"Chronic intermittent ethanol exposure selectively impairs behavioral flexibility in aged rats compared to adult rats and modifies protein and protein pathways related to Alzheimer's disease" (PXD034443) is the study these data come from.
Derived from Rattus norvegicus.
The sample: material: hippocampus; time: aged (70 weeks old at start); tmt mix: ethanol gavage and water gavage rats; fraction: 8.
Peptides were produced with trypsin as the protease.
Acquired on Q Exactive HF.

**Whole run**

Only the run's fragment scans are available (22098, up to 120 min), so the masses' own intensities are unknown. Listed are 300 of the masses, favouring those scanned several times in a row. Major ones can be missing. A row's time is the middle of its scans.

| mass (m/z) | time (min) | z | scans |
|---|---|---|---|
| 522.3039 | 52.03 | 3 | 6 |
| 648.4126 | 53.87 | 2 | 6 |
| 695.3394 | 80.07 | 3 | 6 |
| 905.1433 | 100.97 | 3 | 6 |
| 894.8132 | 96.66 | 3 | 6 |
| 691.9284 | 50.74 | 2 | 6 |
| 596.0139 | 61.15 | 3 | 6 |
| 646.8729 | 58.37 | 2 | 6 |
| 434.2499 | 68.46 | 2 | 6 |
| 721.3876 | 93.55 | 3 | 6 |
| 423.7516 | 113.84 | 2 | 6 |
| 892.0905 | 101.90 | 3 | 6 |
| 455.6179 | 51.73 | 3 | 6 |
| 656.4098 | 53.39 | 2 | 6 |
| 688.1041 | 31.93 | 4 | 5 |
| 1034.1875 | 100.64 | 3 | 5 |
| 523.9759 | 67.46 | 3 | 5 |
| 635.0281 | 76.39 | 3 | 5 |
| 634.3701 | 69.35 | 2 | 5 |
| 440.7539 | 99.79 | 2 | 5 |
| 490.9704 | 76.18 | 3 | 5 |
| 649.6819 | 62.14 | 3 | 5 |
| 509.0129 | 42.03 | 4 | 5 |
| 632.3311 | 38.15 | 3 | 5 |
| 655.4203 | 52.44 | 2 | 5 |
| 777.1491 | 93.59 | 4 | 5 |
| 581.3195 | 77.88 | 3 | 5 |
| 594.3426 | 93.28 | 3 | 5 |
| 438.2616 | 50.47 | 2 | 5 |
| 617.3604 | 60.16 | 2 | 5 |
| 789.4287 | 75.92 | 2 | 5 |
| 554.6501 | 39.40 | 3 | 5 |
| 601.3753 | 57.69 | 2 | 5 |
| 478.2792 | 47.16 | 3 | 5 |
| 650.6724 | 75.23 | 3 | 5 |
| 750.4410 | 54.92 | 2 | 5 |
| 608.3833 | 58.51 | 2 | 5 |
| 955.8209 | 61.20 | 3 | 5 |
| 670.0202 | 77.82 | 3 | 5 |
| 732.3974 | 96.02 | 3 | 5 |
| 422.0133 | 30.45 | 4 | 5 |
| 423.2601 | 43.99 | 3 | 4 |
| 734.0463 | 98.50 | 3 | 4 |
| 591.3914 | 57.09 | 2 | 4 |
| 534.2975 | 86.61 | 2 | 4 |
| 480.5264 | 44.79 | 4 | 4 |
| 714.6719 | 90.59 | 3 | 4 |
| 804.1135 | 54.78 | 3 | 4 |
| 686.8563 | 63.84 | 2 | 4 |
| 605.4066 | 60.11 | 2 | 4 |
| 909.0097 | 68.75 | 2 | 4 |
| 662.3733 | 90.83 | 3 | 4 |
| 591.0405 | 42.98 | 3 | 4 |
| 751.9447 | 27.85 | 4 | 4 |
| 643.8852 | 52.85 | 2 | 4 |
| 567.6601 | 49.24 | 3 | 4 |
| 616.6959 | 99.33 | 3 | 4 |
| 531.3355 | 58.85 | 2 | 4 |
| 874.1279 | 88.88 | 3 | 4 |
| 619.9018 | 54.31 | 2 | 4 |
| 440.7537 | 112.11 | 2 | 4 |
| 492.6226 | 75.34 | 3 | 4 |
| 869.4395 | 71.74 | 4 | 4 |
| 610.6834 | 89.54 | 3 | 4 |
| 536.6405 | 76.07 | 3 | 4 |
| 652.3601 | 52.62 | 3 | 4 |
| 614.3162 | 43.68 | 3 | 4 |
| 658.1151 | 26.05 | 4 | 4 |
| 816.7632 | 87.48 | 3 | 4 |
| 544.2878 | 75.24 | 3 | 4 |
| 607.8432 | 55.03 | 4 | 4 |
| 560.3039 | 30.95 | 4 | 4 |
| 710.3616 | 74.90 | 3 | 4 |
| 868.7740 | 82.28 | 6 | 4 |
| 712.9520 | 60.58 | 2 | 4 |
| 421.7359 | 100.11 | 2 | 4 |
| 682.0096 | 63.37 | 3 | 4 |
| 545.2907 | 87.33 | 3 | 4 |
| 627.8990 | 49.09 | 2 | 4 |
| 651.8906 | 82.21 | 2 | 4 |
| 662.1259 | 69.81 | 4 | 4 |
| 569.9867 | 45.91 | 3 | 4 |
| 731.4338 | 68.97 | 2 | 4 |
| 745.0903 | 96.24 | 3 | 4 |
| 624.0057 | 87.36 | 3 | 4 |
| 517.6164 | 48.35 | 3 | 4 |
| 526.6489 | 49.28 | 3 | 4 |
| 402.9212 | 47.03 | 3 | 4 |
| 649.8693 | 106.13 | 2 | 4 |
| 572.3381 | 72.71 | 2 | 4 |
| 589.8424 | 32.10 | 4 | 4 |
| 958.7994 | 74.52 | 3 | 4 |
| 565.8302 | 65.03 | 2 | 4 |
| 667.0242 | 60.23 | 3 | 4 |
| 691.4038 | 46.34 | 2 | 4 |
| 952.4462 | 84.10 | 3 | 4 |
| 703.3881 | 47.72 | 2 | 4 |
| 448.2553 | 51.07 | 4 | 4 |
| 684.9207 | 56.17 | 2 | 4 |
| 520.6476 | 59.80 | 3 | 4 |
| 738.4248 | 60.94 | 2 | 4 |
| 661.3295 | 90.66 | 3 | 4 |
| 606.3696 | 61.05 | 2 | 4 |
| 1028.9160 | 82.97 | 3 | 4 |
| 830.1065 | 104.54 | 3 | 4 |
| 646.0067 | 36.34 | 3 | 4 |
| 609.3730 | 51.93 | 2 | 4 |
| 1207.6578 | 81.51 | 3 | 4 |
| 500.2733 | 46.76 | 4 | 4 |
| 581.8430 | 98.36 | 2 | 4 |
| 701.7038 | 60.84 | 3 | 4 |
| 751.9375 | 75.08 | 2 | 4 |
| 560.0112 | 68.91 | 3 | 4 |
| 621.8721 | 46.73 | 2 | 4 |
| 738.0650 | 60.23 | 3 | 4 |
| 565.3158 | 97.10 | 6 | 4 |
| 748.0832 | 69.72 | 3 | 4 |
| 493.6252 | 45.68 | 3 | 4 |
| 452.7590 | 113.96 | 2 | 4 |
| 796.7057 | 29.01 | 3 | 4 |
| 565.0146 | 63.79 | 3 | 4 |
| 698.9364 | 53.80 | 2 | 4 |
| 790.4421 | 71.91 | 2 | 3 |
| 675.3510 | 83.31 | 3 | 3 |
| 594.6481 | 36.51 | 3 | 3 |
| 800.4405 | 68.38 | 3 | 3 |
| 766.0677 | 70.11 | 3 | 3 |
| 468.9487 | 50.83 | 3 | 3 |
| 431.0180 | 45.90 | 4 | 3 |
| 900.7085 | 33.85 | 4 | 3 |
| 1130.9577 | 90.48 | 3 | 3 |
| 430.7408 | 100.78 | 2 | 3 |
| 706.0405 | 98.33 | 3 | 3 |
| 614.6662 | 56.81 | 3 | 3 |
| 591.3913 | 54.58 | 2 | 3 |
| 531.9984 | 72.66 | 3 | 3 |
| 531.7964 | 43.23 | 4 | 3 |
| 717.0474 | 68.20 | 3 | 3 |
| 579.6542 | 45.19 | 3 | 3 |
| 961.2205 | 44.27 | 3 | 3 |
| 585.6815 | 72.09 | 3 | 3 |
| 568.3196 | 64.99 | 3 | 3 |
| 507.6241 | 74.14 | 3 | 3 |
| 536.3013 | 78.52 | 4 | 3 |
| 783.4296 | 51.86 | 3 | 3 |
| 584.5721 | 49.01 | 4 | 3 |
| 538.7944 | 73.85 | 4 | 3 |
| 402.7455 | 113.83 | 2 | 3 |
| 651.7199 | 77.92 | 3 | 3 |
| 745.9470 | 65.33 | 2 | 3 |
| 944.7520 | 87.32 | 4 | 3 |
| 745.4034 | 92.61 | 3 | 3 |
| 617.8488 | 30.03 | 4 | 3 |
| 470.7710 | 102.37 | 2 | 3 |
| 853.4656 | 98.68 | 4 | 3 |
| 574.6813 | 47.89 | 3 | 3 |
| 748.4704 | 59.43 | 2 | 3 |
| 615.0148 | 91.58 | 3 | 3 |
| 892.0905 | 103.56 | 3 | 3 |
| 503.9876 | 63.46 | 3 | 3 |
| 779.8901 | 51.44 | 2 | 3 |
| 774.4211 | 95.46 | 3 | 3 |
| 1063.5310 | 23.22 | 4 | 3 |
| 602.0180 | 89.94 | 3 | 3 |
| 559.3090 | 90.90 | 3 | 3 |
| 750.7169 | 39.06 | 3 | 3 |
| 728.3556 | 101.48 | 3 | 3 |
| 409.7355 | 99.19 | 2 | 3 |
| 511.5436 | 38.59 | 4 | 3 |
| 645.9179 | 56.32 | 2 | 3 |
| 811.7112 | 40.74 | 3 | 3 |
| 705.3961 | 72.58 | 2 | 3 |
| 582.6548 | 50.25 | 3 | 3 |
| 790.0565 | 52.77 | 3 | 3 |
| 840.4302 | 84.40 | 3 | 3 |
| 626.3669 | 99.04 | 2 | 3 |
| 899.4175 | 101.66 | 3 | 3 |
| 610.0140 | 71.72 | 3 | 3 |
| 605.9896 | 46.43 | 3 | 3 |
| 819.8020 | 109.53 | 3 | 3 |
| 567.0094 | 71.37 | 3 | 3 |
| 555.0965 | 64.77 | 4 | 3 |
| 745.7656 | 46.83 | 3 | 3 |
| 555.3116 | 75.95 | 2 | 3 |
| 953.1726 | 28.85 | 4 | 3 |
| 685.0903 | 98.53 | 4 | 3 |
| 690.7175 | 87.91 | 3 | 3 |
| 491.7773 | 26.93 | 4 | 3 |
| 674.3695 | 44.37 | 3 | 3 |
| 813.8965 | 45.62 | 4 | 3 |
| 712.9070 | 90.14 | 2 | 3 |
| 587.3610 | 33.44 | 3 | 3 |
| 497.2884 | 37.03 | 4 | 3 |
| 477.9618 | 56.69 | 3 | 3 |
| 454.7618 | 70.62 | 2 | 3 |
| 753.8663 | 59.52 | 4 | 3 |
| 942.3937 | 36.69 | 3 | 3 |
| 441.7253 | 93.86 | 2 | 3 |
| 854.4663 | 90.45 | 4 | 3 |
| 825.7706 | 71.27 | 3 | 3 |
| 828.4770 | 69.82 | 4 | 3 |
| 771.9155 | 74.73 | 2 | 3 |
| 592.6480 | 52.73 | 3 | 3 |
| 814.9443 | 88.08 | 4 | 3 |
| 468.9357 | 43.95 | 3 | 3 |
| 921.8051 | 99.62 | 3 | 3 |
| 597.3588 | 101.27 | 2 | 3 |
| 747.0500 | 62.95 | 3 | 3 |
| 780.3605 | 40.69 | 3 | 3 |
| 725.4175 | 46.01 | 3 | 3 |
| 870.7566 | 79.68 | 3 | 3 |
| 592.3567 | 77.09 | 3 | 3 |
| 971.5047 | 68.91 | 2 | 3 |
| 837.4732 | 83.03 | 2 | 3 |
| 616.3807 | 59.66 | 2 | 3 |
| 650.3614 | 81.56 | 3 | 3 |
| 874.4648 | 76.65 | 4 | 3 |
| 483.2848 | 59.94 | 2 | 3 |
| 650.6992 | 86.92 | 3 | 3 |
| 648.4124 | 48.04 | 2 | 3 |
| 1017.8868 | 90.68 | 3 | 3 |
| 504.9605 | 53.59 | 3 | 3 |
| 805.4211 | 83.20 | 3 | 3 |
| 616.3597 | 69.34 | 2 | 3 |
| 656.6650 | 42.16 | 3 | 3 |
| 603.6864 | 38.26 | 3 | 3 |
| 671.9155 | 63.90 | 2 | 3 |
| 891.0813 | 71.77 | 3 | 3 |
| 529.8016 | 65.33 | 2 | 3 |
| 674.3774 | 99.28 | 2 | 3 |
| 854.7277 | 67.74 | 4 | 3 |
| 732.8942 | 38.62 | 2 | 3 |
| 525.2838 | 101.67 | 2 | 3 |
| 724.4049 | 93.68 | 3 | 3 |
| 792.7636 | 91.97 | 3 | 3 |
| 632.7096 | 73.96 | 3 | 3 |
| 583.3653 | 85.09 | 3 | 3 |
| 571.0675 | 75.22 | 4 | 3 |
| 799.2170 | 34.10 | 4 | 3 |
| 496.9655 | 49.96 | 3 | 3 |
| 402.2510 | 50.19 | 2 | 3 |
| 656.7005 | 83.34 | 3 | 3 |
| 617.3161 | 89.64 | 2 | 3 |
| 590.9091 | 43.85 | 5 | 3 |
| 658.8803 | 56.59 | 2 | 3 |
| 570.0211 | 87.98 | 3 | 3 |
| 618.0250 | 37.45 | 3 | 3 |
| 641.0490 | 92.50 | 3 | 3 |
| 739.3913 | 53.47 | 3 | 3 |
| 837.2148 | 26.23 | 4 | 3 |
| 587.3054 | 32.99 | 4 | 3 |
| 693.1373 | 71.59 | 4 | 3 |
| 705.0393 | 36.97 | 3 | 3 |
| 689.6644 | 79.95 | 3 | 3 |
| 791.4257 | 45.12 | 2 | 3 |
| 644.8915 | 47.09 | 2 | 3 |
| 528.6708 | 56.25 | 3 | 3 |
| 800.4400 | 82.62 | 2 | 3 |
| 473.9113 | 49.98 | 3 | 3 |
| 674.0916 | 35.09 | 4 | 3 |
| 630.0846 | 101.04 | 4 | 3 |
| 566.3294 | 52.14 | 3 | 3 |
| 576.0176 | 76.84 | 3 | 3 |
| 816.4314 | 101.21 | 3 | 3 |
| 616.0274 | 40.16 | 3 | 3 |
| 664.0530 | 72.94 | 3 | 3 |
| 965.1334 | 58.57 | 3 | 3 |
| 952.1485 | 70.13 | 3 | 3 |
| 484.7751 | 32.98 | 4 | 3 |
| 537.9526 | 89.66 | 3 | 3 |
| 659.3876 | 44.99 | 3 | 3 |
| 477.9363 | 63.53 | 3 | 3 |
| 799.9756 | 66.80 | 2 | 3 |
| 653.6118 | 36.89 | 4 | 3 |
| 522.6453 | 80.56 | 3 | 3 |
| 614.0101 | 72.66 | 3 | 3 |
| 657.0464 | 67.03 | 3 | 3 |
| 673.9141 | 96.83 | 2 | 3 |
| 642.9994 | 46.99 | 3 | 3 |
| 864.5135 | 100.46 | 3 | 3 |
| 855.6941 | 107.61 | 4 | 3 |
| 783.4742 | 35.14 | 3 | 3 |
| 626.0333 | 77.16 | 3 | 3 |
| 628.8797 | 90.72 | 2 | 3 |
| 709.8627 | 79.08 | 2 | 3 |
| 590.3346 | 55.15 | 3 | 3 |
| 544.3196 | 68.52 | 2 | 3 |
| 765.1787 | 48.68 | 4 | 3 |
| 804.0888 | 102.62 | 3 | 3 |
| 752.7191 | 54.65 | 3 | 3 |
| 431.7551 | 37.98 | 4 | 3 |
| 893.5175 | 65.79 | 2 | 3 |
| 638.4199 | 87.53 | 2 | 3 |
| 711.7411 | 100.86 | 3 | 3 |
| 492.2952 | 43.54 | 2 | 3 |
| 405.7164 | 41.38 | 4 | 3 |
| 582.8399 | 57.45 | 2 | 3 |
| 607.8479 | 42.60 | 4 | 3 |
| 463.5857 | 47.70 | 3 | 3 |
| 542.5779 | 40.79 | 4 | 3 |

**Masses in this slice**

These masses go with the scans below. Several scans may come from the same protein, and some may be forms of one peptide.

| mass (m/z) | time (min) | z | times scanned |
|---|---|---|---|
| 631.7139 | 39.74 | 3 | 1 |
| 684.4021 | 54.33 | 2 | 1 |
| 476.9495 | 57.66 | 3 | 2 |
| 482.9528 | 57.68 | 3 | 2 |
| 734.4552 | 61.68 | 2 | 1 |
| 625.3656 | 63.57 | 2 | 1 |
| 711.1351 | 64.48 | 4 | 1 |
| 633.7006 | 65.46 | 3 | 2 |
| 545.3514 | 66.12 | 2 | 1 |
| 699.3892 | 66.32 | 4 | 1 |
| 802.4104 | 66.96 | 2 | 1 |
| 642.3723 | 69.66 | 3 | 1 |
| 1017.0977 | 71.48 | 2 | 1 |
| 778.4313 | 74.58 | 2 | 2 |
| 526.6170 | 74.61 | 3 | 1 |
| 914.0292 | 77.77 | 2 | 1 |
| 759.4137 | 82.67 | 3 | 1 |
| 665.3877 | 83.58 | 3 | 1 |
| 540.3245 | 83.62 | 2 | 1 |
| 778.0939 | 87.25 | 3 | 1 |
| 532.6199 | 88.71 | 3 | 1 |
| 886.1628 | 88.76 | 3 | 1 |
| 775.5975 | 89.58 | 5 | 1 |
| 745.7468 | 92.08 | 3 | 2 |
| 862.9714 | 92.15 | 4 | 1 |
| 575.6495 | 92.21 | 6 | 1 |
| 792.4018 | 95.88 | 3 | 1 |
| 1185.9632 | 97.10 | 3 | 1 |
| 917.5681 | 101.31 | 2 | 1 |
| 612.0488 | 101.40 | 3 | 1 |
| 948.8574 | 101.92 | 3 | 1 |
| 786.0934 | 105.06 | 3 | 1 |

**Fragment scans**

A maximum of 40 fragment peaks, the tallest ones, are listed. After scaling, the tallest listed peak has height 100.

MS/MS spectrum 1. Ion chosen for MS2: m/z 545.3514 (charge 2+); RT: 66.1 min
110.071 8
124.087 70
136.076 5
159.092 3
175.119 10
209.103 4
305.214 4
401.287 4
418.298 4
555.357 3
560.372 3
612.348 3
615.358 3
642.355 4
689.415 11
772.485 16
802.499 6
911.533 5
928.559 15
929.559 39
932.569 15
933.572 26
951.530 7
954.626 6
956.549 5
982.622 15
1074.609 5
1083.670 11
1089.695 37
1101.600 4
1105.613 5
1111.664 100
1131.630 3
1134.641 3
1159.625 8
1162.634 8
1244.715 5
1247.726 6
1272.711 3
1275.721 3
Interpreted peaks:
- y1+, 175.12
- y3+, 401.29
- b3+, 560.37
- b4+, 689.42
- b5+, 802.50
- parent+, 1089.70
- intact tag, 305.21
First choice: (tmtpro)-AIAELIR (very low, 20%); (tmtpro)-ALAELLR (very low, 20%); another sequence or form (low, 60%)
The sequence fits with Ile and with Leu.

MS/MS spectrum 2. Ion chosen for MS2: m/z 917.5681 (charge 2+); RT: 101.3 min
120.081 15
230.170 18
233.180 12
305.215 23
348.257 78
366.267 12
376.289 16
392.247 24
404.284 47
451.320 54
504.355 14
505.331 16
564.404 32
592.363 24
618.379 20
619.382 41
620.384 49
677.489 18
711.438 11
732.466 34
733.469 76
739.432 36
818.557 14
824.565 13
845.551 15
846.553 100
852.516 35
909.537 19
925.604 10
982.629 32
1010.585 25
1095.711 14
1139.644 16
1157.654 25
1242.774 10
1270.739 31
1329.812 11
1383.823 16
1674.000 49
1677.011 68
Interpreted peaks:
- y1+, 451.32
- y2+, 564.40
- y3+, 677.49
- y5+, 925.60
- y6+, 982.63
- y7+, 1095.71
- y8+, 1242.77
- y9+, 1329.81
- b1+, 392.25
- b2+, 505.33
- b3+, 592.36
- b4+, 739.43
- b5+, 852.52
- b6+, 909.54
- b7+, 1010.59
- b8+, 1157.65
- b9+, 1270.74
- b10+, 1383.82
- b8-H2O+, 1139.64
- a4+, 711.44
- F immonium, 120.08
- intact tag, 305.22
First choice: (tmtpro)-SLSFLGTFILK(tmtpro) (high, 99%)

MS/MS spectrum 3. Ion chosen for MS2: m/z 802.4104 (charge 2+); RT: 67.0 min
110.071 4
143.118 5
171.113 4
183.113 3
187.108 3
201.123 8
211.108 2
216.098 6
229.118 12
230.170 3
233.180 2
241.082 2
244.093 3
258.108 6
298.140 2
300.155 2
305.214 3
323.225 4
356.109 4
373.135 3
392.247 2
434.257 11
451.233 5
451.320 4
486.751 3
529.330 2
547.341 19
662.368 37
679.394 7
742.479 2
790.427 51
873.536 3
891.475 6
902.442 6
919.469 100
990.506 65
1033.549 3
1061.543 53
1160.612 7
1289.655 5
Interpreted peaks: nothing assigned
First choice: unidentified

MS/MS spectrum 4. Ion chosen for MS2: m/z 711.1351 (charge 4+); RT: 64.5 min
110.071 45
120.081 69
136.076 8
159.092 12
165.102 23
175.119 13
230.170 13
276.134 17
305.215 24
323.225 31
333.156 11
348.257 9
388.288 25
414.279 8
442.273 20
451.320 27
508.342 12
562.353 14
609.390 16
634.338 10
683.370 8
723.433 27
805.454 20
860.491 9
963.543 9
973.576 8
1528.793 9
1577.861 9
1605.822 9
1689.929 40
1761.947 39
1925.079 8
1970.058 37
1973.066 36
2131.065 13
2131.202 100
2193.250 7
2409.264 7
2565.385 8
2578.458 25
Interpreted peaks:
- y1+, 451.32
- y2+, 508.34
- y3+, 609.39
- y4+, 723.43
- y5+, 860.49
- y6+, 973.58
- y11+, 1577.86
- y13+, 1761.95
- b2+, 276.13
- b3+, 333.16
- int. GWEK(tmtpro), 805.45
- H immonium, 110.07
- F immonium, 120.08
- W immonium, 159.09
- intact tag, 305.22
First choice: FQGWEK(tmtpro)PSLENTFIHNTGK(tmtpro) (high, 99%)

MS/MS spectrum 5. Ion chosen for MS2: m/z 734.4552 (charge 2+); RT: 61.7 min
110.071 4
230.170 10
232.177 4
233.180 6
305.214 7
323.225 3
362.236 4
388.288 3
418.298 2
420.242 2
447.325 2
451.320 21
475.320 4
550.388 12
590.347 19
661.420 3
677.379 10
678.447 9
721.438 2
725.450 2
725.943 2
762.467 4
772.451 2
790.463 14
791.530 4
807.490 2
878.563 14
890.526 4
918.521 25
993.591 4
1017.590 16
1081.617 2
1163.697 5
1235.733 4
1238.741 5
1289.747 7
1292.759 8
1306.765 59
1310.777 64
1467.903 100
Interpreted peaks:
- y1+, 451.32
- y2+, 550.39
- y3+, 678.45
- y4+, 791.53
- y5+, 878.56
- y6+, 993.59
- b1+, 362.24
- b2+, 475.32
- b3+, 590.35
- b4+, 677.38
- b5+, 790.46
- b6+, 918.52
- b7+, 1017.59
- y3-NH3+, 661.42
- b5-H2O+, 772.45
- a2+, 447.33
- a5+, 762.47
- a6+, 890.53
- parent-H2O++, 725.45
- parent-NH3++, 725.94
- parent+, 1467.90
- intact tag, 305.21
First choice: (tmtpro)-GLDSLQVK(tmtpro) (high, 99%)

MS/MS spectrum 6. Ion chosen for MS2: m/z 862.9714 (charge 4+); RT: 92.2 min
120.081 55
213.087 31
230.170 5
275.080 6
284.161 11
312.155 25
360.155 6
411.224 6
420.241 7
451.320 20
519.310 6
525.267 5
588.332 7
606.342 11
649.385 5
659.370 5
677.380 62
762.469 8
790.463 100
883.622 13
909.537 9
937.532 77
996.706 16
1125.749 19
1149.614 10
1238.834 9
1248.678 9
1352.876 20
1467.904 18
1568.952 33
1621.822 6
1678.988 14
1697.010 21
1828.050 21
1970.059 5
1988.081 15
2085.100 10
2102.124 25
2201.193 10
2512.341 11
Interpreted peaks:
- y1+, 451.32
- y2+, 883.62
- y3+, 996.71
- y4+, 1125.75
- y5+, 1238.83
- y6+, 1352.88
- y7+, 1467.90
- y8+, 1568.95
- y9+, 1697.01
- y10+, 1828.05
- y11+, 1988.08
- y12+, 2102.12
- y13+, 2201.19
- y16+, 2512.34
- b1+, 420.24
- b2+, 519.31
- b3+, 606.34
- b4+, 677.38
- b5+, 790.46
- b6+, 937.53
- b8+, 1149.61
- b9+, 1248.68
- b12+, 1621.82
- y9-H2O+, 1678.99
- y11-H2O+, 1970.06
- y12-NH3+, 2085.10
- b3-H2O+, 588.33
- b4-H2O+, 659.37
- a4+, 649.39
- a5+, 762.47
- a6+, 909.54
- int. PD, 213.09
- int. NC(cam), 275.08
- int. PDV, 312.16
- int. FPD, 360.16
- int. PDVV, 411.22
- int. PDVVN, 525.27
- F immonium, 120.08
First choice: (tmtpro)-DVSALFPDVVNC(cam)MQTDNLELK(tmtpro)K(tmtpro) (high, 99%)

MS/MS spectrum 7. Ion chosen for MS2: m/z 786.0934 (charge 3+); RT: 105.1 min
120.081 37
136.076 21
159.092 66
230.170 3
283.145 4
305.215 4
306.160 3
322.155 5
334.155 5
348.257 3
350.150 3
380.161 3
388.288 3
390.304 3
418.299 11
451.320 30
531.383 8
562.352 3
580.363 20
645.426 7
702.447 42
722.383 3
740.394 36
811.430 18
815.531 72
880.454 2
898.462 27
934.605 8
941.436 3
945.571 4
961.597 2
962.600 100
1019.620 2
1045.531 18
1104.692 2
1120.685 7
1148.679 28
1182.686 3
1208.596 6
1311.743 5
Interpreted peaks:
- y1+, 451.32
- y2+, 580.36
- y3+, 740.39
- y4+, 811.43
- y5+, 898.46
- y6+, 1045.53
- y7+, 1208.60
- b1+, 418.30
- b2+, 531.38
- b3+, 645.43
- b4+, 702.45
- b5+, 815.53
- b6+, 962.60
- b7+, 1148.68
- b8+, 1311.74
- y2-H2O+, 562.35
- y3-H2O+, 722.38
- y5-H2O+, 880.45
- b6-NH3+, 945.57
- a1+, 390.30
- a6+, 934.61
- a7+, 1120.69
- int. FW-CO, 306.16
- int. WY-CO, 322.16
- int. FW, 334.16
- int. WY, 350.15
- F immonium, 120.08
- Y immonium, 136.08
- W immonium, 159.09
- intact tag, 305.22
First choice: (tmtpro)-ILNGLFWYFSAC(cam)EK(tmtpro) (high, 99%)

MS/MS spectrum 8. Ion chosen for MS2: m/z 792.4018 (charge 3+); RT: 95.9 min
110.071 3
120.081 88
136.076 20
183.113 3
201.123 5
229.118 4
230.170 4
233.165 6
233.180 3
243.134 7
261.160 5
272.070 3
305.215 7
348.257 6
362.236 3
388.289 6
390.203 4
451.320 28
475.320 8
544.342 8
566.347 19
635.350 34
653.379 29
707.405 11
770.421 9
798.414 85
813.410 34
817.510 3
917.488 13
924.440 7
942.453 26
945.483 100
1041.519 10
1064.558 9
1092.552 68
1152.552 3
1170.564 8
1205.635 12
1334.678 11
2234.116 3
Interpreted peaks:
- y1+, 451.32
- y2+, 566.35
- y3+, 653.38
- y4+, 813.41
- y5+, 942.45
- y6+, 1041.52
- y7+, 1170.56
- b1+, 362.24
- b2+, 475.32
- b3+, 635.35
- b4+, 798.41
- b5+, 945.48
- b6+, 1092.55
- b7+, 1205.64
- b8+, 1334.68
- y5-H2O+, 924.44
- y7-H2O+, 1152.55
- a4+, 770.42
- a5+, 917.49
- a6+, 1064.56
- int. EV-CO, 201.12
- int. EV, 229.12
- int. FI-CO, 233.17
- int. IE, 243.13
- int. FI, 261.16
- int. FIE, 390.20
- F immonium, 120.08
- Y immonium, 136.08
- intact tag, 305.22
First choice: (tmtpro)-GIC(cam)YFFIEVEC(cam)SDK(tmtpro) (high, 99%)

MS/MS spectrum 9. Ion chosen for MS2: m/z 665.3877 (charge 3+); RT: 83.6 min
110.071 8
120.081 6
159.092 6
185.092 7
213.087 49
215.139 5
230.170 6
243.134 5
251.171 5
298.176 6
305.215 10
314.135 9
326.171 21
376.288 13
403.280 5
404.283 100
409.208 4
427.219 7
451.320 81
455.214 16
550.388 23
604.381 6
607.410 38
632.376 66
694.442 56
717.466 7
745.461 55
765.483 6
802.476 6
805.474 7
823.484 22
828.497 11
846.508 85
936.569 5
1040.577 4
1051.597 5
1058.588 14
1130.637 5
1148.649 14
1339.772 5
Interpreted peaks:
- y1+, 451.32
- y2+, 550.39
- y3+, 607.41
- y4+, 694.44
- y5+, 823.48
- y6+, 936.57
- y7+, 1051.60
- y8+, 1148.65
- b1+, 404.28
- b3+, 632.38
- b4+, 745.46
- b5+, 846.51
- b7+, 1058.59
- y5-H2O+, 805.47
- y8-H2O+, 1130.64
- b5-H2O+, 828.50
- b7-H2O+, 1040.58
- a1+, 376.29
- a3+, 604.38
- a4+, 717.47
- int. PD-CO, 185.09
- int. PD, 213.09
- int. IT, 215.14
- int. LE, 243.13
- int. TPD, 314.14
- int. PDL, 326.17
- int. ITPD, 427.22
- int. PDLE, 455.21
- intact tag, 305.22
First choice: (tmtpro)-VPMITPDLESGVK(tmtpro) (high, 99%)

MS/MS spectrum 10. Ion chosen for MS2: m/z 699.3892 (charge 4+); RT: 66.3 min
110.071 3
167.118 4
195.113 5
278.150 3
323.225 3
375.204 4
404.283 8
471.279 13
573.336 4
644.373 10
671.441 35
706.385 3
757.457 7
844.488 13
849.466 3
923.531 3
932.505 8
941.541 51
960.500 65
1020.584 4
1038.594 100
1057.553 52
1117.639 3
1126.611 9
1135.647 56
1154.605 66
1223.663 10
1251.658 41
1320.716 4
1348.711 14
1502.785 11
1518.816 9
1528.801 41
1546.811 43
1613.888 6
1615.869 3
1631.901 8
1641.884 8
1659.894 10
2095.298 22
Interpreted peaks:
- y5+, 573.34
- y6+, 644.37
- y7+, 757.46
- y8+, 844.49
- y9+, 941.54
- y9++, 471.28
- y10+, 1038.59
- y11+, 1135.65
- b5+, 960.50
- b6+, 1057.55
- b7+, 1154.61
- b8+, 1251.66
- b9+, 1348.71
- b11+, 1546.81
- b12+, 1659.89
- y9-H2O+, 923.53
- y10-H2O+, 1020.58
- y11-H2O+, 1117.64
- b11-H2O+, 1528.80
- b12-H2O+, 1641.88
- a5+, 932.51
- a7+, 1126.61
- a8+, 1223.66
- a9+, 1320.72
- a11+, 1518.82
- a12+, 1631.90
- int. PP-CO, 167.12
- int. PP, 195.11
First choice: (tmtpro)-NRPC(cam)QPPPPPTLPPPSLATPLSR (high, 98%)

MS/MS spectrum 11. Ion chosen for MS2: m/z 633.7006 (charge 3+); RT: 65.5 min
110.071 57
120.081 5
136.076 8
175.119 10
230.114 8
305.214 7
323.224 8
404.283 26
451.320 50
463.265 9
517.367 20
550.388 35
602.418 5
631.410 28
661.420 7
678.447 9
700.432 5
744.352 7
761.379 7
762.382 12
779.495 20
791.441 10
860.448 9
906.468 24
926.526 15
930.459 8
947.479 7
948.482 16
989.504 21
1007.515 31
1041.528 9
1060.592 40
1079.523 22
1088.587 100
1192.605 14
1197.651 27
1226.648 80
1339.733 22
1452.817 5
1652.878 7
Interpreted peaks:
- y1+, 451.32
- y2+, 550.39
- y3+, 678.45
- y4+, 779.50
- b1+, 404.28
- b2+, 517.37
- b3+, 631.41
- b4+, 791.44
- b5+, 906.47
- b6+, 1007.52
- y3-NH3+, 661.42
- b6-H2O+, 989.50
- intact tag, 305.21
First choice: (tmtpro)-VLNC(cam)DTITQVK(tmtpro) (high, 99%)

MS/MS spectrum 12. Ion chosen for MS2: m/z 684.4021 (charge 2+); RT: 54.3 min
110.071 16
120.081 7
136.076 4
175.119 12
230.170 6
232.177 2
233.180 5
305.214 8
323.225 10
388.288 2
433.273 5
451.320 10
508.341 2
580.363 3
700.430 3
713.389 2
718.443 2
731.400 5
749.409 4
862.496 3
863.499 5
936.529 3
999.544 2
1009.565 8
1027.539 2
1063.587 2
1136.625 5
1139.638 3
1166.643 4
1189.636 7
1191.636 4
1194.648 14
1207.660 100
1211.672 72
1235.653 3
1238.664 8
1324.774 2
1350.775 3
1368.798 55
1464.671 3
Interpreted peaks:
- y1+, 175.12
- b1+, 433.27
- b4+, 749.41
- b5+, 862.50
- b6+, 1009.57
- b4-H2O+, 731.40
- F immonium, 120.08
- intact tag, 305.21
First choice: (tmtpro)-QQTSLFIAR (fairly high, 90%)

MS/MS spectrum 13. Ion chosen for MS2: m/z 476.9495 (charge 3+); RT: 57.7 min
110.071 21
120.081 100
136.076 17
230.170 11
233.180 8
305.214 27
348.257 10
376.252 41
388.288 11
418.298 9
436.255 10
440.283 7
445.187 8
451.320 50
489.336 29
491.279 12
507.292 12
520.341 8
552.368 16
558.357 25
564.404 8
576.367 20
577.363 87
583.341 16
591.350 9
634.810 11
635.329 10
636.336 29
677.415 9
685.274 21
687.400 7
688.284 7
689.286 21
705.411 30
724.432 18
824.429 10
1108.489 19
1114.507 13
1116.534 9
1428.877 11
Interpreted peaks:
- y1+, 451.32
- y2+, 520.34
- y3+, 577.36
- y4+, 724.43
- b1+, 376.25
- b2+, 489.34
- b3+, 576.37
- b4+, 705.41
- b3-H2O+, 558.36
- b4-H2O+, 687.40
- a1+, 348.26
- a4+, 677.42
- F immonium, 120.08
- intact tag, 305.21
First choice: (tmtpro)-ALSEFGS(-h2o)K(tmtpro) (fairly high, 90%)

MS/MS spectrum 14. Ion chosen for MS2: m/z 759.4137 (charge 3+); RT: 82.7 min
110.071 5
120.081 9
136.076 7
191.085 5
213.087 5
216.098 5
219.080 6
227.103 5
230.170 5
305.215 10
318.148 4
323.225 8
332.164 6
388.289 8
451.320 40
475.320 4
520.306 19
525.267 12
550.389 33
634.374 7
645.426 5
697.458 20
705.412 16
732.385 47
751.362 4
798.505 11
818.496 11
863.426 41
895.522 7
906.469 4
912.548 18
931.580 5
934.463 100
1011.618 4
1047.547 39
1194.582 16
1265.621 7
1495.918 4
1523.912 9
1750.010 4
Interpreted peaks:
- y1+, 451.32
- y2+, 550.39
- y3+, 697.46
- y4+, 798.51
- y5+, 912.55
- y6+, 1011.62
- b2+, 520.31
- b4+, 732.39
- b5+, 863.43
- b6+, 934.46
- b7+, 1047.55
- b8+, 1194.58
- b9+, 1265.62
- y5-NH3+, 895.52
- a6+, 906.47
- int. M(ox)A-CO, 191.09
- int. PD, 213.09
- int. NT, 216.10
- int. M(ox)A, 219.08
- int. M(ox)AV, 318.15
- int. AIM(ox), 332.16
- F immonium, 120.08
- intact tag, 305.22
First choice: (tmtpro)-SQPDMAIM(ox)AVNTFVK(tmtpro) (high, 99%)

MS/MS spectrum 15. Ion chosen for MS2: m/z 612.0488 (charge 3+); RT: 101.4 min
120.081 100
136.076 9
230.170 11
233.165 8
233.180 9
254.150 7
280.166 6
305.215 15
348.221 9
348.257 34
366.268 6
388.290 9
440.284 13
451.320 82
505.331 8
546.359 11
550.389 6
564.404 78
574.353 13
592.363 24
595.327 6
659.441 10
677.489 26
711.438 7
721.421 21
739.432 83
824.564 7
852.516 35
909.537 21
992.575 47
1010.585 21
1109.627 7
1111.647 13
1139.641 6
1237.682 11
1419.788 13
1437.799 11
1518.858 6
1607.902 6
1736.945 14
The same neutral mass as scan 2, at another charge and at about the same time. The peaks in common include that scan's b3+, b4+, b5+, b6+, b7+, y1+, y2+ and y3+.
Interpreted peaks:
- y1+, 451.32
- y2+, 564.40
- y3+, 677.49
- y4+, 824.56
- b2+, 505.33
- b3+, 592.36
- b4+, 739.43
- b5+, 852.52
- b6+, 909.54
- b7+, 1010.59
- b3-H2O+, 574.35
- b4-H2O+, 721.42
- b7-H2O+, 992.58
- b8-H2O+, 1139.64
- a4+, 711.44
- F immonium, 120.08
- intact tag, 305.22
First choice: (tmtpro)-SLSFLGTFILK(tmtpro) (high, 99%)

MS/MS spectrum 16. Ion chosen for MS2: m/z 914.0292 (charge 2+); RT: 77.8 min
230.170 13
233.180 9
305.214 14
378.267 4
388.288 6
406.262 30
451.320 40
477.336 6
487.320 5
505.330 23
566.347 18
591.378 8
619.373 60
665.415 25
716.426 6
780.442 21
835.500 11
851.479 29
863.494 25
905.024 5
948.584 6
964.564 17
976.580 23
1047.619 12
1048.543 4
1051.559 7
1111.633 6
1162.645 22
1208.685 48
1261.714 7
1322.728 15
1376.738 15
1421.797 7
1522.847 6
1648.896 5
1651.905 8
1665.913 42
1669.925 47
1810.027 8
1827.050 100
Interpreted peaks:
- y1+, 451.32
- y2+, 566.35
- y3+, 665.42
- y4+, 780.44
- y5+, 851.48
- y6+, 964.56
- y7+, 1111.63
- y8+, 1208.69
- y9+, 1322.73
- y10+, 1421.80
- b1+, 406.26
- b2+, 505.33
- b3+, 619.37
- b4+, 716.43
- b5+, 863.49
- b6+, 976.58
- b7+, 1047.62
- b8+, 1162.65
- b9+, 1261.71
- b10+, 1376.74
- b2-H2O+, 487.32
- a1+, 378.27
- a2+, 477.34
- a3+, 591.38
- a5+, 835.50
- a6+, 948.58
- parent-H2O++, 905.02
- parent+, 1827.05
- intact tag, 305.21
First choice: (tmtpro)-TVNPFLADVDK(tmtpro) (high, 99%)

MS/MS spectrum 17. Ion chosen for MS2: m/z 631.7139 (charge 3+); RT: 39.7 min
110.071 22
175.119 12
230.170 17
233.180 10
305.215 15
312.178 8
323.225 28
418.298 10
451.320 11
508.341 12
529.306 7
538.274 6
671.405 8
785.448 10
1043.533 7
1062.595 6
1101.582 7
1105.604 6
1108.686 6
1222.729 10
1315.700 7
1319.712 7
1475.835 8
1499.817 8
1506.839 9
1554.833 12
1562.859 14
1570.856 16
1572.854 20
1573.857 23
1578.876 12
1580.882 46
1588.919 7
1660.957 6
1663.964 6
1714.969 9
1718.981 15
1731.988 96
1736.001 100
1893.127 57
Interpreted peaks:
- y1+, 451.32
- y2+, 508.34
- y3+, 671.41
- y4+, 785.45
- y6+, 1043.53
- y7+, 1475.84
- b1+, 418.30
- b4+, 1108.69
- b5+, 1222.73
- parent+, 1893.13
- intact tag, 305.22
First choice: (tmtpro)-IK(tmtpro)EENYGK(tmtpro) (fairly high, 90%)

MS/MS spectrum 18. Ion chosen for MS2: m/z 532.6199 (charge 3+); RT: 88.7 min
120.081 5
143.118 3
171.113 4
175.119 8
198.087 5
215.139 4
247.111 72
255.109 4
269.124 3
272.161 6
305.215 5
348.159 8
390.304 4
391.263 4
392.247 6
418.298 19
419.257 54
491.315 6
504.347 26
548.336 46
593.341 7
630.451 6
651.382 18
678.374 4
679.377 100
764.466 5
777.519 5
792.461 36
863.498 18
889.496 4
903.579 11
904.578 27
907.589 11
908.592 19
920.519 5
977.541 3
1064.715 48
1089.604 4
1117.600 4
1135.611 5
Interpreted peaks:
- y2+, 247.11
- y3+, 348.16
- b1+, 392.25
- b2+, 491.32
- b3+, 548.34
- b4+, 679.38
- b5+, 792.46
- b6+, 863.50
- b7+, 920.52
- b8+, 977.54
- b10+, 1135.61
- b10-H2O+, 1117.60
- a4+, 651.38
- a5+, 764.47
- int. GI-CO, 143.12
- int. GI, 171.11
- int. IT, 215.14
- int. TGI, 272.16
- intact tag, 305.22
First choice: (tmtpro)-SVGMIAGGTGITPM (high, 99%)

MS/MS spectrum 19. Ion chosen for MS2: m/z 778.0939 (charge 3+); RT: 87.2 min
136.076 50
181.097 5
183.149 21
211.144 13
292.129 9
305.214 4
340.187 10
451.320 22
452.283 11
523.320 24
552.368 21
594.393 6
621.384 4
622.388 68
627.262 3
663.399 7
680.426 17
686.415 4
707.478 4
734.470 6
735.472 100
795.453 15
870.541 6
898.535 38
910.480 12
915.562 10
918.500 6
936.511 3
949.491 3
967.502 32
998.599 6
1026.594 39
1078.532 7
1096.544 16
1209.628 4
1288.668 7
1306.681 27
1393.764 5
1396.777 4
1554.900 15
Interpreted peaks:
- y1+, 451.32
- y2+, 552.37
- y3+, 680.43
- y4+, 795.45
- y5+, 910.48
- y6+, 967.50
- y7+, 1096.54
- y8+, 1209.63
- y9+, 1306.68
- b1+, 452.28
- b2+, 523.32
- b3+, 622.39
- b4+, 735.47
- b5+, 898.54
- b6+, 1026.59
- y3-NH3+, 663.40
- y6-H2O+, 949.49
- y7-H2O+, 1078.53
- y9-H2O+, 1288.67
- a3+, 594.39
- a4+, 707.48
- a5+, 870.54
- a6+, 998.60
- int. PL-CO, 183.15
- int. PL, 211.14
- int. YQ, 292.13
- int. PLE, 340.19
- int. PLEGN(deam)D, 627.26
- Y immonium, 136.08
- intact tag, 305.21
First choice: (tmtpro)-FAVLYQPLEGN(deam)DQTK(tmtpro) (high, 99%)

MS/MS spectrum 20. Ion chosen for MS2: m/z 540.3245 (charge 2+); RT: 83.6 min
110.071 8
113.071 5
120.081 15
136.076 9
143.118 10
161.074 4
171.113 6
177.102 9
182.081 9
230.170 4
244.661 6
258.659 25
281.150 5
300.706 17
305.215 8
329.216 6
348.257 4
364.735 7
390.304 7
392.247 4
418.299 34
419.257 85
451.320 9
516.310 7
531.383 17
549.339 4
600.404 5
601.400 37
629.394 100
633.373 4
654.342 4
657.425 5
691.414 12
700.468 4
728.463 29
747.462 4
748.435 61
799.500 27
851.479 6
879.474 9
Interpreted peaks:
- y1+, 182.08
- y2+, 281.15
- b1+, 419.26
- b2+, 516.31
- b3+, 629.39
- b4+, 728.46
- b5+, 799.50
- a3+, 601.40
- a4+, 700.47
- int. VA-CO, 143.12
- int. VA, 171.11
- Y immonium, 136.08
- intact tag, 305.22
First choice: (tmtpro)-NPLVAVY (high, 98%)

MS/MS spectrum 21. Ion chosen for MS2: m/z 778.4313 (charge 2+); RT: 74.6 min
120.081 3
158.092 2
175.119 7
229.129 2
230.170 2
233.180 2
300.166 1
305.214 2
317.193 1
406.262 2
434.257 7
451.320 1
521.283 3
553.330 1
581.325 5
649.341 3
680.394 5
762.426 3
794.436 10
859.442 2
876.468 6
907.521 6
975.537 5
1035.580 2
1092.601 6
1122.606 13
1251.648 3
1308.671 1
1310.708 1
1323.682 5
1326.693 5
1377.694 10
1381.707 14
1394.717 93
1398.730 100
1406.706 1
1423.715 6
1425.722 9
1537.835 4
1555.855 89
Interpreted peaks:
- y1+, 175.12
- y3+, 317.19
- y5+, 521.28
- y6+, 649.34
- y7+, 762.43
- y8+, 876.47
- y9+, 975.54
- y10+, 1122.61
- b1+, 434.26
- b2+, 581.33
- b3+, 680.39
- b4+, 794.44
- b5+, 907.52
- b6+, 1035.58
- b7+, 1092.60
- b9+, 1310.71
- y1-NH3+, 158.09
- y2-NH3+, 229.13
- y3-NH3+, 300.17
- y8-NH3+, 859.44
- a1+, 406.26
- a2+, 553.33
- parent+, 1555.86
- F immonium, 120.08
- intact tag, 305.21
First choice: (tmtpro)-EFVNLQGFAAR (high, 99%)

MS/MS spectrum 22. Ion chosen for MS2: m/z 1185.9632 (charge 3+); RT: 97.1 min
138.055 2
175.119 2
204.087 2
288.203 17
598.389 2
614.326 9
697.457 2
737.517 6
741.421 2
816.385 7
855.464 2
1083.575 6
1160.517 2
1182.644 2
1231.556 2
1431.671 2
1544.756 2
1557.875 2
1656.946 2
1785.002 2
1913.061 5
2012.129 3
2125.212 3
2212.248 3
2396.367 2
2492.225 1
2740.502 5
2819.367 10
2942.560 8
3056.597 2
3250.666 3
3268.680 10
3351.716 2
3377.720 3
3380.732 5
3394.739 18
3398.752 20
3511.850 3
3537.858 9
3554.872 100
Interpreted peaks:
- y1+, 175.12
- y2+, 288.20
- y5+, 614.33
- y7+, 816.39
- y10+, 1160.52
- y11+, 1231.56
- y13+, 1431.67
- y14+, 1544.76
- y22+, 2492.23
- y25+, 2819.37
- b1+, 737.52
- b8+, 1557.88
- b9+, 1656.95
- b10+, 1785.00
- b11+, 1913.06
- b12+, 2012.13
- b13+, 2125.21
- b14+, 2212.25
- b16+, 2396.37
- b19+, 2740.50
- b21+, 2942.56
- b22+, 3056.60
- b24+, 3268.68
- b24-H2O+, 3250.67
First choice: (tmtpro)-K(tmtpro)PTETQELVQQVLSLATQDSDNPDLR with a sodium ion in place of a proton (+21.982 Da); the site is not settled (fairly high, 90%)

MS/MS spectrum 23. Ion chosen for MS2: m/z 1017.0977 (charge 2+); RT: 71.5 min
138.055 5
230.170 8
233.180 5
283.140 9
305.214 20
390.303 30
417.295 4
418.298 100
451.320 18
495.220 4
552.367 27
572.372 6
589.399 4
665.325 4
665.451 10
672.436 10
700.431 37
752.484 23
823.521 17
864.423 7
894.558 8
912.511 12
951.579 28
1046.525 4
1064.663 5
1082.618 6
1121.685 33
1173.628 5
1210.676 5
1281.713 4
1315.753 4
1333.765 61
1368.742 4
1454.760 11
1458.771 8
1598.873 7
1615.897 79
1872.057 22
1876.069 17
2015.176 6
Interpreted peaks:
- y1+, 451.32
- y2+, 552.37
- y3+, 665.45
- y4+, 752.48
- y5+, 823.52
- y6+, 894.56
- y7+, 951.58
- y8+, 1064.66
- y9+, 1121.69
- y11+, 1333.77
- y14+, 1615.90
- b1+, 418.30
- b3+, 572.37
- b4+, 700.43
- b6+, 912.51
- b8+, 1082.62
- b10+, 1210.68
- b11+, 1281.71
- b12+, 1368.74
- y11-H2O+, 1315.75
- y14-NH3+, 1598.87
- a1+, 390.30
- a4+, 672.44
- int. PGQ, 283.14
- int. PGQPN(deam), 495.22
- intact tag, 305.21
First choice: (tmtpro)-LPGQPN(deam)GLGAASITK(tmtpro) (high, 99%)

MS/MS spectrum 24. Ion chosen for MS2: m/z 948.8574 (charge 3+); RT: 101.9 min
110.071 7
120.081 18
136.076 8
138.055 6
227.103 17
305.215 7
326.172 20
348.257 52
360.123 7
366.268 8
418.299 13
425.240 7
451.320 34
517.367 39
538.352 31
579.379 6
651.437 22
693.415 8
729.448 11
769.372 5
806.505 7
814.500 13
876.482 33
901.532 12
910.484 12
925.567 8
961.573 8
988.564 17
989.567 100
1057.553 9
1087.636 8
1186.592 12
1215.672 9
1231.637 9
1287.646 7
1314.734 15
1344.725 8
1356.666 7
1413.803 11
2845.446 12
Interpreted peaks:
- y1+, 451.32
- y2+, 538.35
- y3+, 651.44
- y4+, 814.50
- y5+, 901.53
- y6+, 988.56
- y7+, 1087.64
- y9+, 1344.73
- b1+, 418.30
- b2+, 517.37
- b4+, 729.45
- b5+, 876.48
- b6+, 989.57
- b8+, 1215.67
- b9+, 1314.73
- b10+, 1413.80
- b6-CH4SO+, 925.57
- a6+, 961.57
- int. PE, 227.10
- int. PEV, 326.17
- int. PDM(ox), 360.12
- int. PEVV, 425.24
- Y immonium, 136.08
- intact tag, 305.22
First choice: (tmtpro)-LVPDM(ox)IPEVVSEQVSSYLSK(tmtpro) (high, 99%)

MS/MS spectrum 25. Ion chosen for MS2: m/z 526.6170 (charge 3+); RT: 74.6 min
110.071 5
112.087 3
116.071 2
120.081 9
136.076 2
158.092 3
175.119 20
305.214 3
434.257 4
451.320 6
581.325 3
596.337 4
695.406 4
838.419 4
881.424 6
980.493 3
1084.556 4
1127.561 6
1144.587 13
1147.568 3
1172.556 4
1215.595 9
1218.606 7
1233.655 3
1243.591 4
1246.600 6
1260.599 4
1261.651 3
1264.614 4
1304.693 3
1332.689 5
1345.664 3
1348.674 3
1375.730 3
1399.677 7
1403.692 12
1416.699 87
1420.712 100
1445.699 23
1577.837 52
Interpreted peaks: nothing assigned
First choice: unknown

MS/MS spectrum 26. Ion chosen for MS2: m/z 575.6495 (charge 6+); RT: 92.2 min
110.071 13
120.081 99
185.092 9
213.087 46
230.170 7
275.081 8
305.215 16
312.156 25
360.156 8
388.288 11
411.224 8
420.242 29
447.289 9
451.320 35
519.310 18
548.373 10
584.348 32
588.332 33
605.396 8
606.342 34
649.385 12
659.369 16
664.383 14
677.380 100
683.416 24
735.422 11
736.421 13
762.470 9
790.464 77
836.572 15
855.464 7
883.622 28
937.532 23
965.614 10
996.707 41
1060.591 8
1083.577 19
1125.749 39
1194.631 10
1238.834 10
Same neutral mass as scan 6, in a different charge state and at about the same time. Shared peaks include that scan's b4+, b5+, b6+, y1+, y2+, y3+, y4+ and y5+.
Interpreted peaks:
- y1+, 451.32
- y2+, 883.62
- y3+, 996.71
- y4+, 1125.75
- y5+, 1238.83
- b1+, 420.24
- b2+, 519.31
- b3+, 606.34
- b4+, 677.38
- b5+, 790.46
- b6+, 937.53
- b3-H2O+, 588.33
- b4-H2O+, 659.37
- a4+, 649.39
- a5+, 762.47
- int. PD-CO, 185.09
- int. PD, 213.09
- int. NC(cam), 275.08
- int. PDV, 312.16
- int. FPD, 360.16
- int. PDVV, 411.22
- F immonium, 120.08
- intact tag, 305.22
First choice: (tmtpro)-DVSALFPDVVNC(cam)MQTDNLELK(tmtpro)K(tmtpro) (high, 99%)

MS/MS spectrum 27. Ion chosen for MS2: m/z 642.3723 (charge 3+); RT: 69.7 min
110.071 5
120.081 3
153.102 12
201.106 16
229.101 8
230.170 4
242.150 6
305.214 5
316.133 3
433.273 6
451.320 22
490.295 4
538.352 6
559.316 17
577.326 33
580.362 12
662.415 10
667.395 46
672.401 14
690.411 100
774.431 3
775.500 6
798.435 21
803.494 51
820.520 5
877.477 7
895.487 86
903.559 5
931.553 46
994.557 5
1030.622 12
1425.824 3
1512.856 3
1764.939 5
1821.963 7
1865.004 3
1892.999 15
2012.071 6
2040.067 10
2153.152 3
Interpreted peaks:
- y1+, 451.32
- y2+, 580.36
- y3+, 667.40
- y4+, 798.44
- y5+, 895.49
- y6+, 994.56
- b1+, 433.27
- b2+, 490.30
- b3+, 577.33
- b4+, 690.41
- b5+, 803.49
- b6+, 931.55
- b7+, 1030.62
- y5-H2O+, 877.48
- b3-H2O+, 559.32
- b4-H2O+, 672.40
- a4+, 662.42
- a5+, 775.50
- a6+, 903.56
- int. PM-CO, 201.11
- int. PM, 229.10
- int. IQ, 242.15
- int. PMS, 316.13
- intact tag, 305.21
First choice: (tmtpro)-QGSLIQVPMSEK(tmtpro) (high, 99%)

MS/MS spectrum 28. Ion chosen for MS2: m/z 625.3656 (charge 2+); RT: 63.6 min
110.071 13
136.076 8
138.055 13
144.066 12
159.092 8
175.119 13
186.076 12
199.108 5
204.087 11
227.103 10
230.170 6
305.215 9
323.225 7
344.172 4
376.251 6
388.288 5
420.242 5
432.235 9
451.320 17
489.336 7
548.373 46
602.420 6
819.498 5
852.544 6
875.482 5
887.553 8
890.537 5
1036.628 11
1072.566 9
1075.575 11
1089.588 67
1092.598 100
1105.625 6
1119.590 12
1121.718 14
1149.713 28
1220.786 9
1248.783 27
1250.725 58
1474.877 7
Interpreted peaks:
- y1+, 175.12
- y3+, 432.24
- b1+, 376.25
- b2+, 489.34
- b3+, 602.42
- y2-NH3+, 344.17
- W immonium, 159.09
- intact tag, 305.22
First choice: (tmtpro)-AIISEAWR (low, 60%); another sequence or form (low, 40%)

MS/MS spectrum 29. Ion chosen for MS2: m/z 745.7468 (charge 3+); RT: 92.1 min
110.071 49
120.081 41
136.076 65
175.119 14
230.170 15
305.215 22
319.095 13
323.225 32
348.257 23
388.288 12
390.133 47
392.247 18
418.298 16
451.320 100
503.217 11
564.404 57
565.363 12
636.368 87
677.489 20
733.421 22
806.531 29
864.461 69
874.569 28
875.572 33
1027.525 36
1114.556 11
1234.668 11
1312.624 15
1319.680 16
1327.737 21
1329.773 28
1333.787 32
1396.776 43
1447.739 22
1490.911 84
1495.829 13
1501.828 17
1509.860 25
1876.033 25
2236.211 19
Interpreted peaks:
- y1+, 451.32
- y2+, 564.40
- y3+, 677.49
- y4+, 806.53
- b1+, 392.25
- b3+, 636.37
- b4+, 733.42
- b5+, 864.46
- b6+, 1027.53
- b7+, 1114.56
- b9-H2O+, 1312.62
- F immonium, 120.08
- Y immonium, 136.08
- intact tag, 305.22
First choice: (tmtpro)-SPFPMYSDTVELIK(tmtpro) (high, 99%)

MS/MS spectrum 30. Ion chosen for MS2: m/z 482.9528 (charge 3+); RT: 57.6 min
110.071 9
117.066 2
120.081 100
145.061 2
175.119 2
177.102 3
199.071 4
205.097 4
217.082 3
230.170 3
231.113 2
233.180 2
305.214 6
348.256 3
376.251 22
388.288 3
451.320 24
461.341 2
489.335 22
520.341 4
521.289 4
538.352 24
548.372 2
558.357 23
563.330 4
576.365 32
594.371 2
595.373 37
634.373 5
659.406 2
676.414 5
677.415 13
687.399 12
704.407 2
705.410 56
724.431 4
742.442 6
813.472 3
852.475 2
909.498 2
Compared with scan 13, this peptide measures about 18.01 Da heavier. Recurring here: scan 13's b1+, b2+, b3+, b4+ and y1+. Shifted by that mass: scan 13's y2+ to 538.35, y3+ to 595.37, y4+ to 742.44.
Interpreted peaks:
- y1+, 451.32
- y2+, 538.35
- y3+, 595.37
- y4+, 742.44
- b1+, 376.25
- b2+, 489.34
- b3+, 576.37
- b4+, 705.41
- b5+, 852.48
- b6+, 909.50
- y2-H2O+, 520.34
- y4-H2O+, 724.43
- b3-H2O+, 558.36
- b4-H2O+, 687.40
- a1+, 348.26
- a2+, 461.34
- a3+, 548.37
- a4+, 677.42
- int. GS-CO, 117.07
- int. GS, 145.06
- int. FG-CO, 177.10
- int. SE-H2O, 199.07
- int. FG, 205.10
- int. SE, 217.08
- F immonium, 120.08
- intact tag, 305.21
First choice: (tmtpro)-ALSEFGSK(tmtpro) (high, 99%)

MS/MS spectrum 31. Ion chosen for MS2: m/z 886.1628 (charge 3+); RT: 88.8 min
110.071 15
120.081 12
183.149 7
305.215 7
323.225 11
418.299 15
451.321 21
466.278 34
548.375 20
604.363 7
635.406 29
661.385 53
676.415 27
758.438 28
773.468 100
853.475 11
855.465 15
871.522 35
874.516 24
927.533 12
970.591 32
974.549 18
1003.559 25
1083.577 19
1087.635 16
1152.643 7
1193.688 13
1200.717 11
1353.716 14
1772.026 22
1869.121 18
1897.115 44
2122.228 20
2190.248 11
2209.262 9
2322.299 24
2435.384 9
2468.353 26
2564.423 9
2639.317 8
Interpreted peaks:
- y1+, 451.32
- y3+, 635.41
- b1+, 418.30
- b6+, 974.55
- b7+, 1087.64
- b8+, 1200.72
- intact tag, 305.22
First choice: (tmtpro)-IVDDQVILSSSSSC(cam)LLPSK(tmtpro) (fairly high, 90%)

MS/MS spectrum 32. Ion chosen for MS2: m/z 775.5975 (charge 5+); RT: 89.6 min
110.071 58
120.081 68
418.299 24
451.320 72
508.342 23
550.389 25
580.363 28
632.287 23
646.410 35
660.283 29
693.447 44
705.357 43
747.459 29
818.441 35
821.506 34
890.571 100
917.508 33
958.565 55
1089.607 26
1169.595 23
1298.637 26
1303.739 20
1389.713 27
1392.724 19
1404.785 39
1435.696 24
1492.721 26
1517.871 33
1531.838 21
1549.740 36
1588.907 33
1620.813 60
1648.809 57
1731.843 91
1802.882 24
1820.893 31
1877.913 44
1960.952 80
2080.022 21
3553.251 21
Interpreted peaks:
- y1+, 451.32
- y2+, 580.36
- y3+, 693.45
- y4+, 821.51
- y5+, 958.57
- y6+, 1089.61
- y8+, 1303.74
- y9+, 1404.79
- y10+, 1517.87
- y11+, 1588.91
- b4+, 705.36
- b5+, 818.44
- b6+, 917.51
- b8+, 1169.60
- b9+, 1298.64
- b10+, 1435.70
- b11+, 1492.72
- b12+, 1549.74
- b13+, 1648.81
- b15+, 1820.89
- b16+, 1877.91
- b14-H2O+, 1731.84
- b15-H2O+, 1802.88
- b17-H2O+, 1960.95
- a13+, 1620.81
- H immonium, 110.07
- F immonium, 120.08
First choice: (tmtpro)-DGPMIVHDEHGGVTAGTFC(cam)ALTTLMHQLEK(tmtpro) (high, 99%)

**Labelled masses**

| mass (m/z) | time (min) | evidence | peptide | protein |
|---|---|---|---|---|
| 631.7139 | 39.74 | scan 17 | (tmtpro)-IK(tmtpro)EENYGK(tmtpro) | Ptprz1 |
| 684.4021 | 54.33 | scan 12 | (tmtpro)-QQTSLFIAR | Ckap5 |
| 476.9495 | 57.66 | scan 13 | (tmtpro)-ALSEFGS(-h2o)K(tmtpro) | Ckap5 |
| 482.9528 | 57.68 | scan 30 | (tmtpro)-ALSEFGSK(tmtpro) | Ckap5 |
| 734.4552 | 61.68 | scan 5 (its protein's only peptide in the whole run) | (tmtpro)-GLDSLQVK(tmtpro) | Fam185a (rests on one peptide) |
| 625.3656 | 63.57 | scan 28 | (tmtpro)-AIISEAWR (uncertain) | Cryl1, if the peptide is right |
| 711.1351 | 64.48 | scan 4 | FQGWEK(tmtpro)PSLENTFIHNTGK(tmtpro) | Ptprz1 |
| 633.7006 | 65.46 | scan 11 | (tmtpro)-VLNC(cam)DTITQVK(tmtpro) | Plxna2 |
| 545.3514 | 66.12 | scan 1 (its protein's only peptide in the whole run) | (tmtpro)-AIAELIR (only a guess) | Il17re, if the peptide is right (rests on one peptide) |
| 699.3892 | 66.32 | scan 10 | (tmtpro)-NRPC(cam)QPPPPPTLPPPSLATPLSR | Fbxl16 |
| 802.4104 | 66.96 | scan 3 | not assigned | - |
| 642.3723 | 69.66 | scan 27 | (tmtpro)-QGSLIQVPMSEK(tmtpro) | Rasgrf1 |
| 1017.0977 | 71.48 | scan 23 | (tmtpro)-LPGQPN(deam)GLGAASITK(tmtpro) | Fbxl16 |
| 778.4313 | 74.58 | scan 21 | (tmtpro)-EFVNLQGFAAR | Fbxl16 |
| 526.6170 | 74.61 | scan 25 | not assigned | - |
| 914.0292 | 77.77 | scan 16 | (tmtpro)-TVNPFLADVDK(tmtpro) | Ckap5 |
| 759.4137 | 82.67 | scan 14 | (tmtpro)-SQPDMAIM(ox)AVNTFVK(tmtpro) | Ap1b1 |
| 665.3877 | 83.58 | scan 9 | (tmtpro)-VPMITPDLESGVK(tmtpro) | Plxna2 |
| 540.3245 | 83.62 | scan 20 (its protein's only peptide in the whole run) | (tmtpro)-NPLVAVY | Stub1 (rests on one peptide) |
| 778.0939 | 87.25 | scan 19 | (tmtpro)-FAVLYQPLEGN(deam)DQTK(tmtpro) | Ptprz1 |
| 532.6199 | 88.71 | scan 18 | (tmtpro)-SVGMIAGGTGITPM | Cyb5r3 |
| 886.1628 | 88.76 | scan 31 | (tmtpro)-IVDDQVILSSSSSC(cam)LLPSK(tmtpro) | Cryl1 |
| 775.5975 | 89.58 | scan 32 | (tmtpro)-DGPMIVHDEHGGVTAGTFC(cam)ALTTLMHQLEK(tmtpro) | Ptprz1 |
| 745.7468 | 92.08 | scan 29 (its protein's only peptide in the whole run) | (tmtpro)-SPFPMYSDTVELIK(tmtpro) | Aff4 (rests on one peptide) |
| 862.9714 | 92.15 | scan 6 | (tmtpro)-DVSALFPDVVNC(cam)MQTDNLELK(tmtpro)K(tmtpro) | Ap1b1 |
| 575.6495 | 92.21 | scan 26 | (tmtpro)-DVSALFPDVVNC(cam)MQTDNLELK(tmtpro)K(tmtpro) | Ap1b1 |
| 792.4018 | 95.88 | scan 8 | (tmtpro)-GIC(cam)YFFIEVEC(cam)SDK(tmtpro) | Cndp2 |
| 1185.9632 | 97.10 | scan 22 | (tmtpro)-K(tmtpro)PTETQELVQQVLSLATQDSDNPDLR, carrying a sodium ion in place of a proton (+21.982 Da) at an undetermined site | Ap1b1 |
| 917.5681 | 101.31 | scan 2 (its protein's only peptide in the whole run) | (tmtpro)-SLSFLGTFILK(tmtpro) | Dpagt1 (rests on one peptide) |
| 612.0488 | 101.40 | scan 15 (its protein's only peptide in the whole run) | (tmtpro)-SLSFLGTFILK(tmtpro) | Dpagt1 (rests on one peptide) |
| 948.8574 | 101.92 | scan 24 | (tmtpro)-LVPDM(ox)IPEVVSEQVSSYLSK(tmtpro) | Cndp2 |
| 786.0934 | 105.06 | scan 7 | (tmtpro)-ILNGLFWYFSAC(cam)EK(tmtpro) | Fbxl16 |

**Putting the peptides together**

- Scans 4, 17, 19 and 32: 4 peptides of Receptor-type tyrosine-protein phosphatase zeta (Ptprz1, Q62656). These scans cover residues 82-100, 346-360, 428-435 and 2217-2246 of its 2316 residues.
- Scans 6, 14, 22 and 26: 3 peptides of AP-1 complex subunit beta-1 (Ap1b1, P52303). These scans cover residues 46-67, 79-93 and 495-520 of its 949 residues.
- Scans 7, 10, 21 and 23: 4 peptides of F-box/LRR-repeat protein 16 (Fbxl16, Q5MJ12). These scans cover residues 23-37, 44-66, 101-114 and 156-166 of its 479 residues.
- Scans 8 and 24: 2 peptides of Cytosolic non-specific dipeptidase (Cndp2, Q6Q0N1). These scans cover residues 212-225 and 344-363 of its 475 residues.
- Scans 9 and 11: 2 peptides of Plexin-A2 (Plxna2, D3ZWP6). These scans cover residues 1519-1529 and 1638-1650 of its 1894 residues.
- Scans 12, 13, 16 and 30: 3 peptides of Cytoskeleton-associated protein 5 (Ckap5, A0A8I6ALB1). These scans cover residues 151-158, 414-422 and 474-484 of its 2040 residues.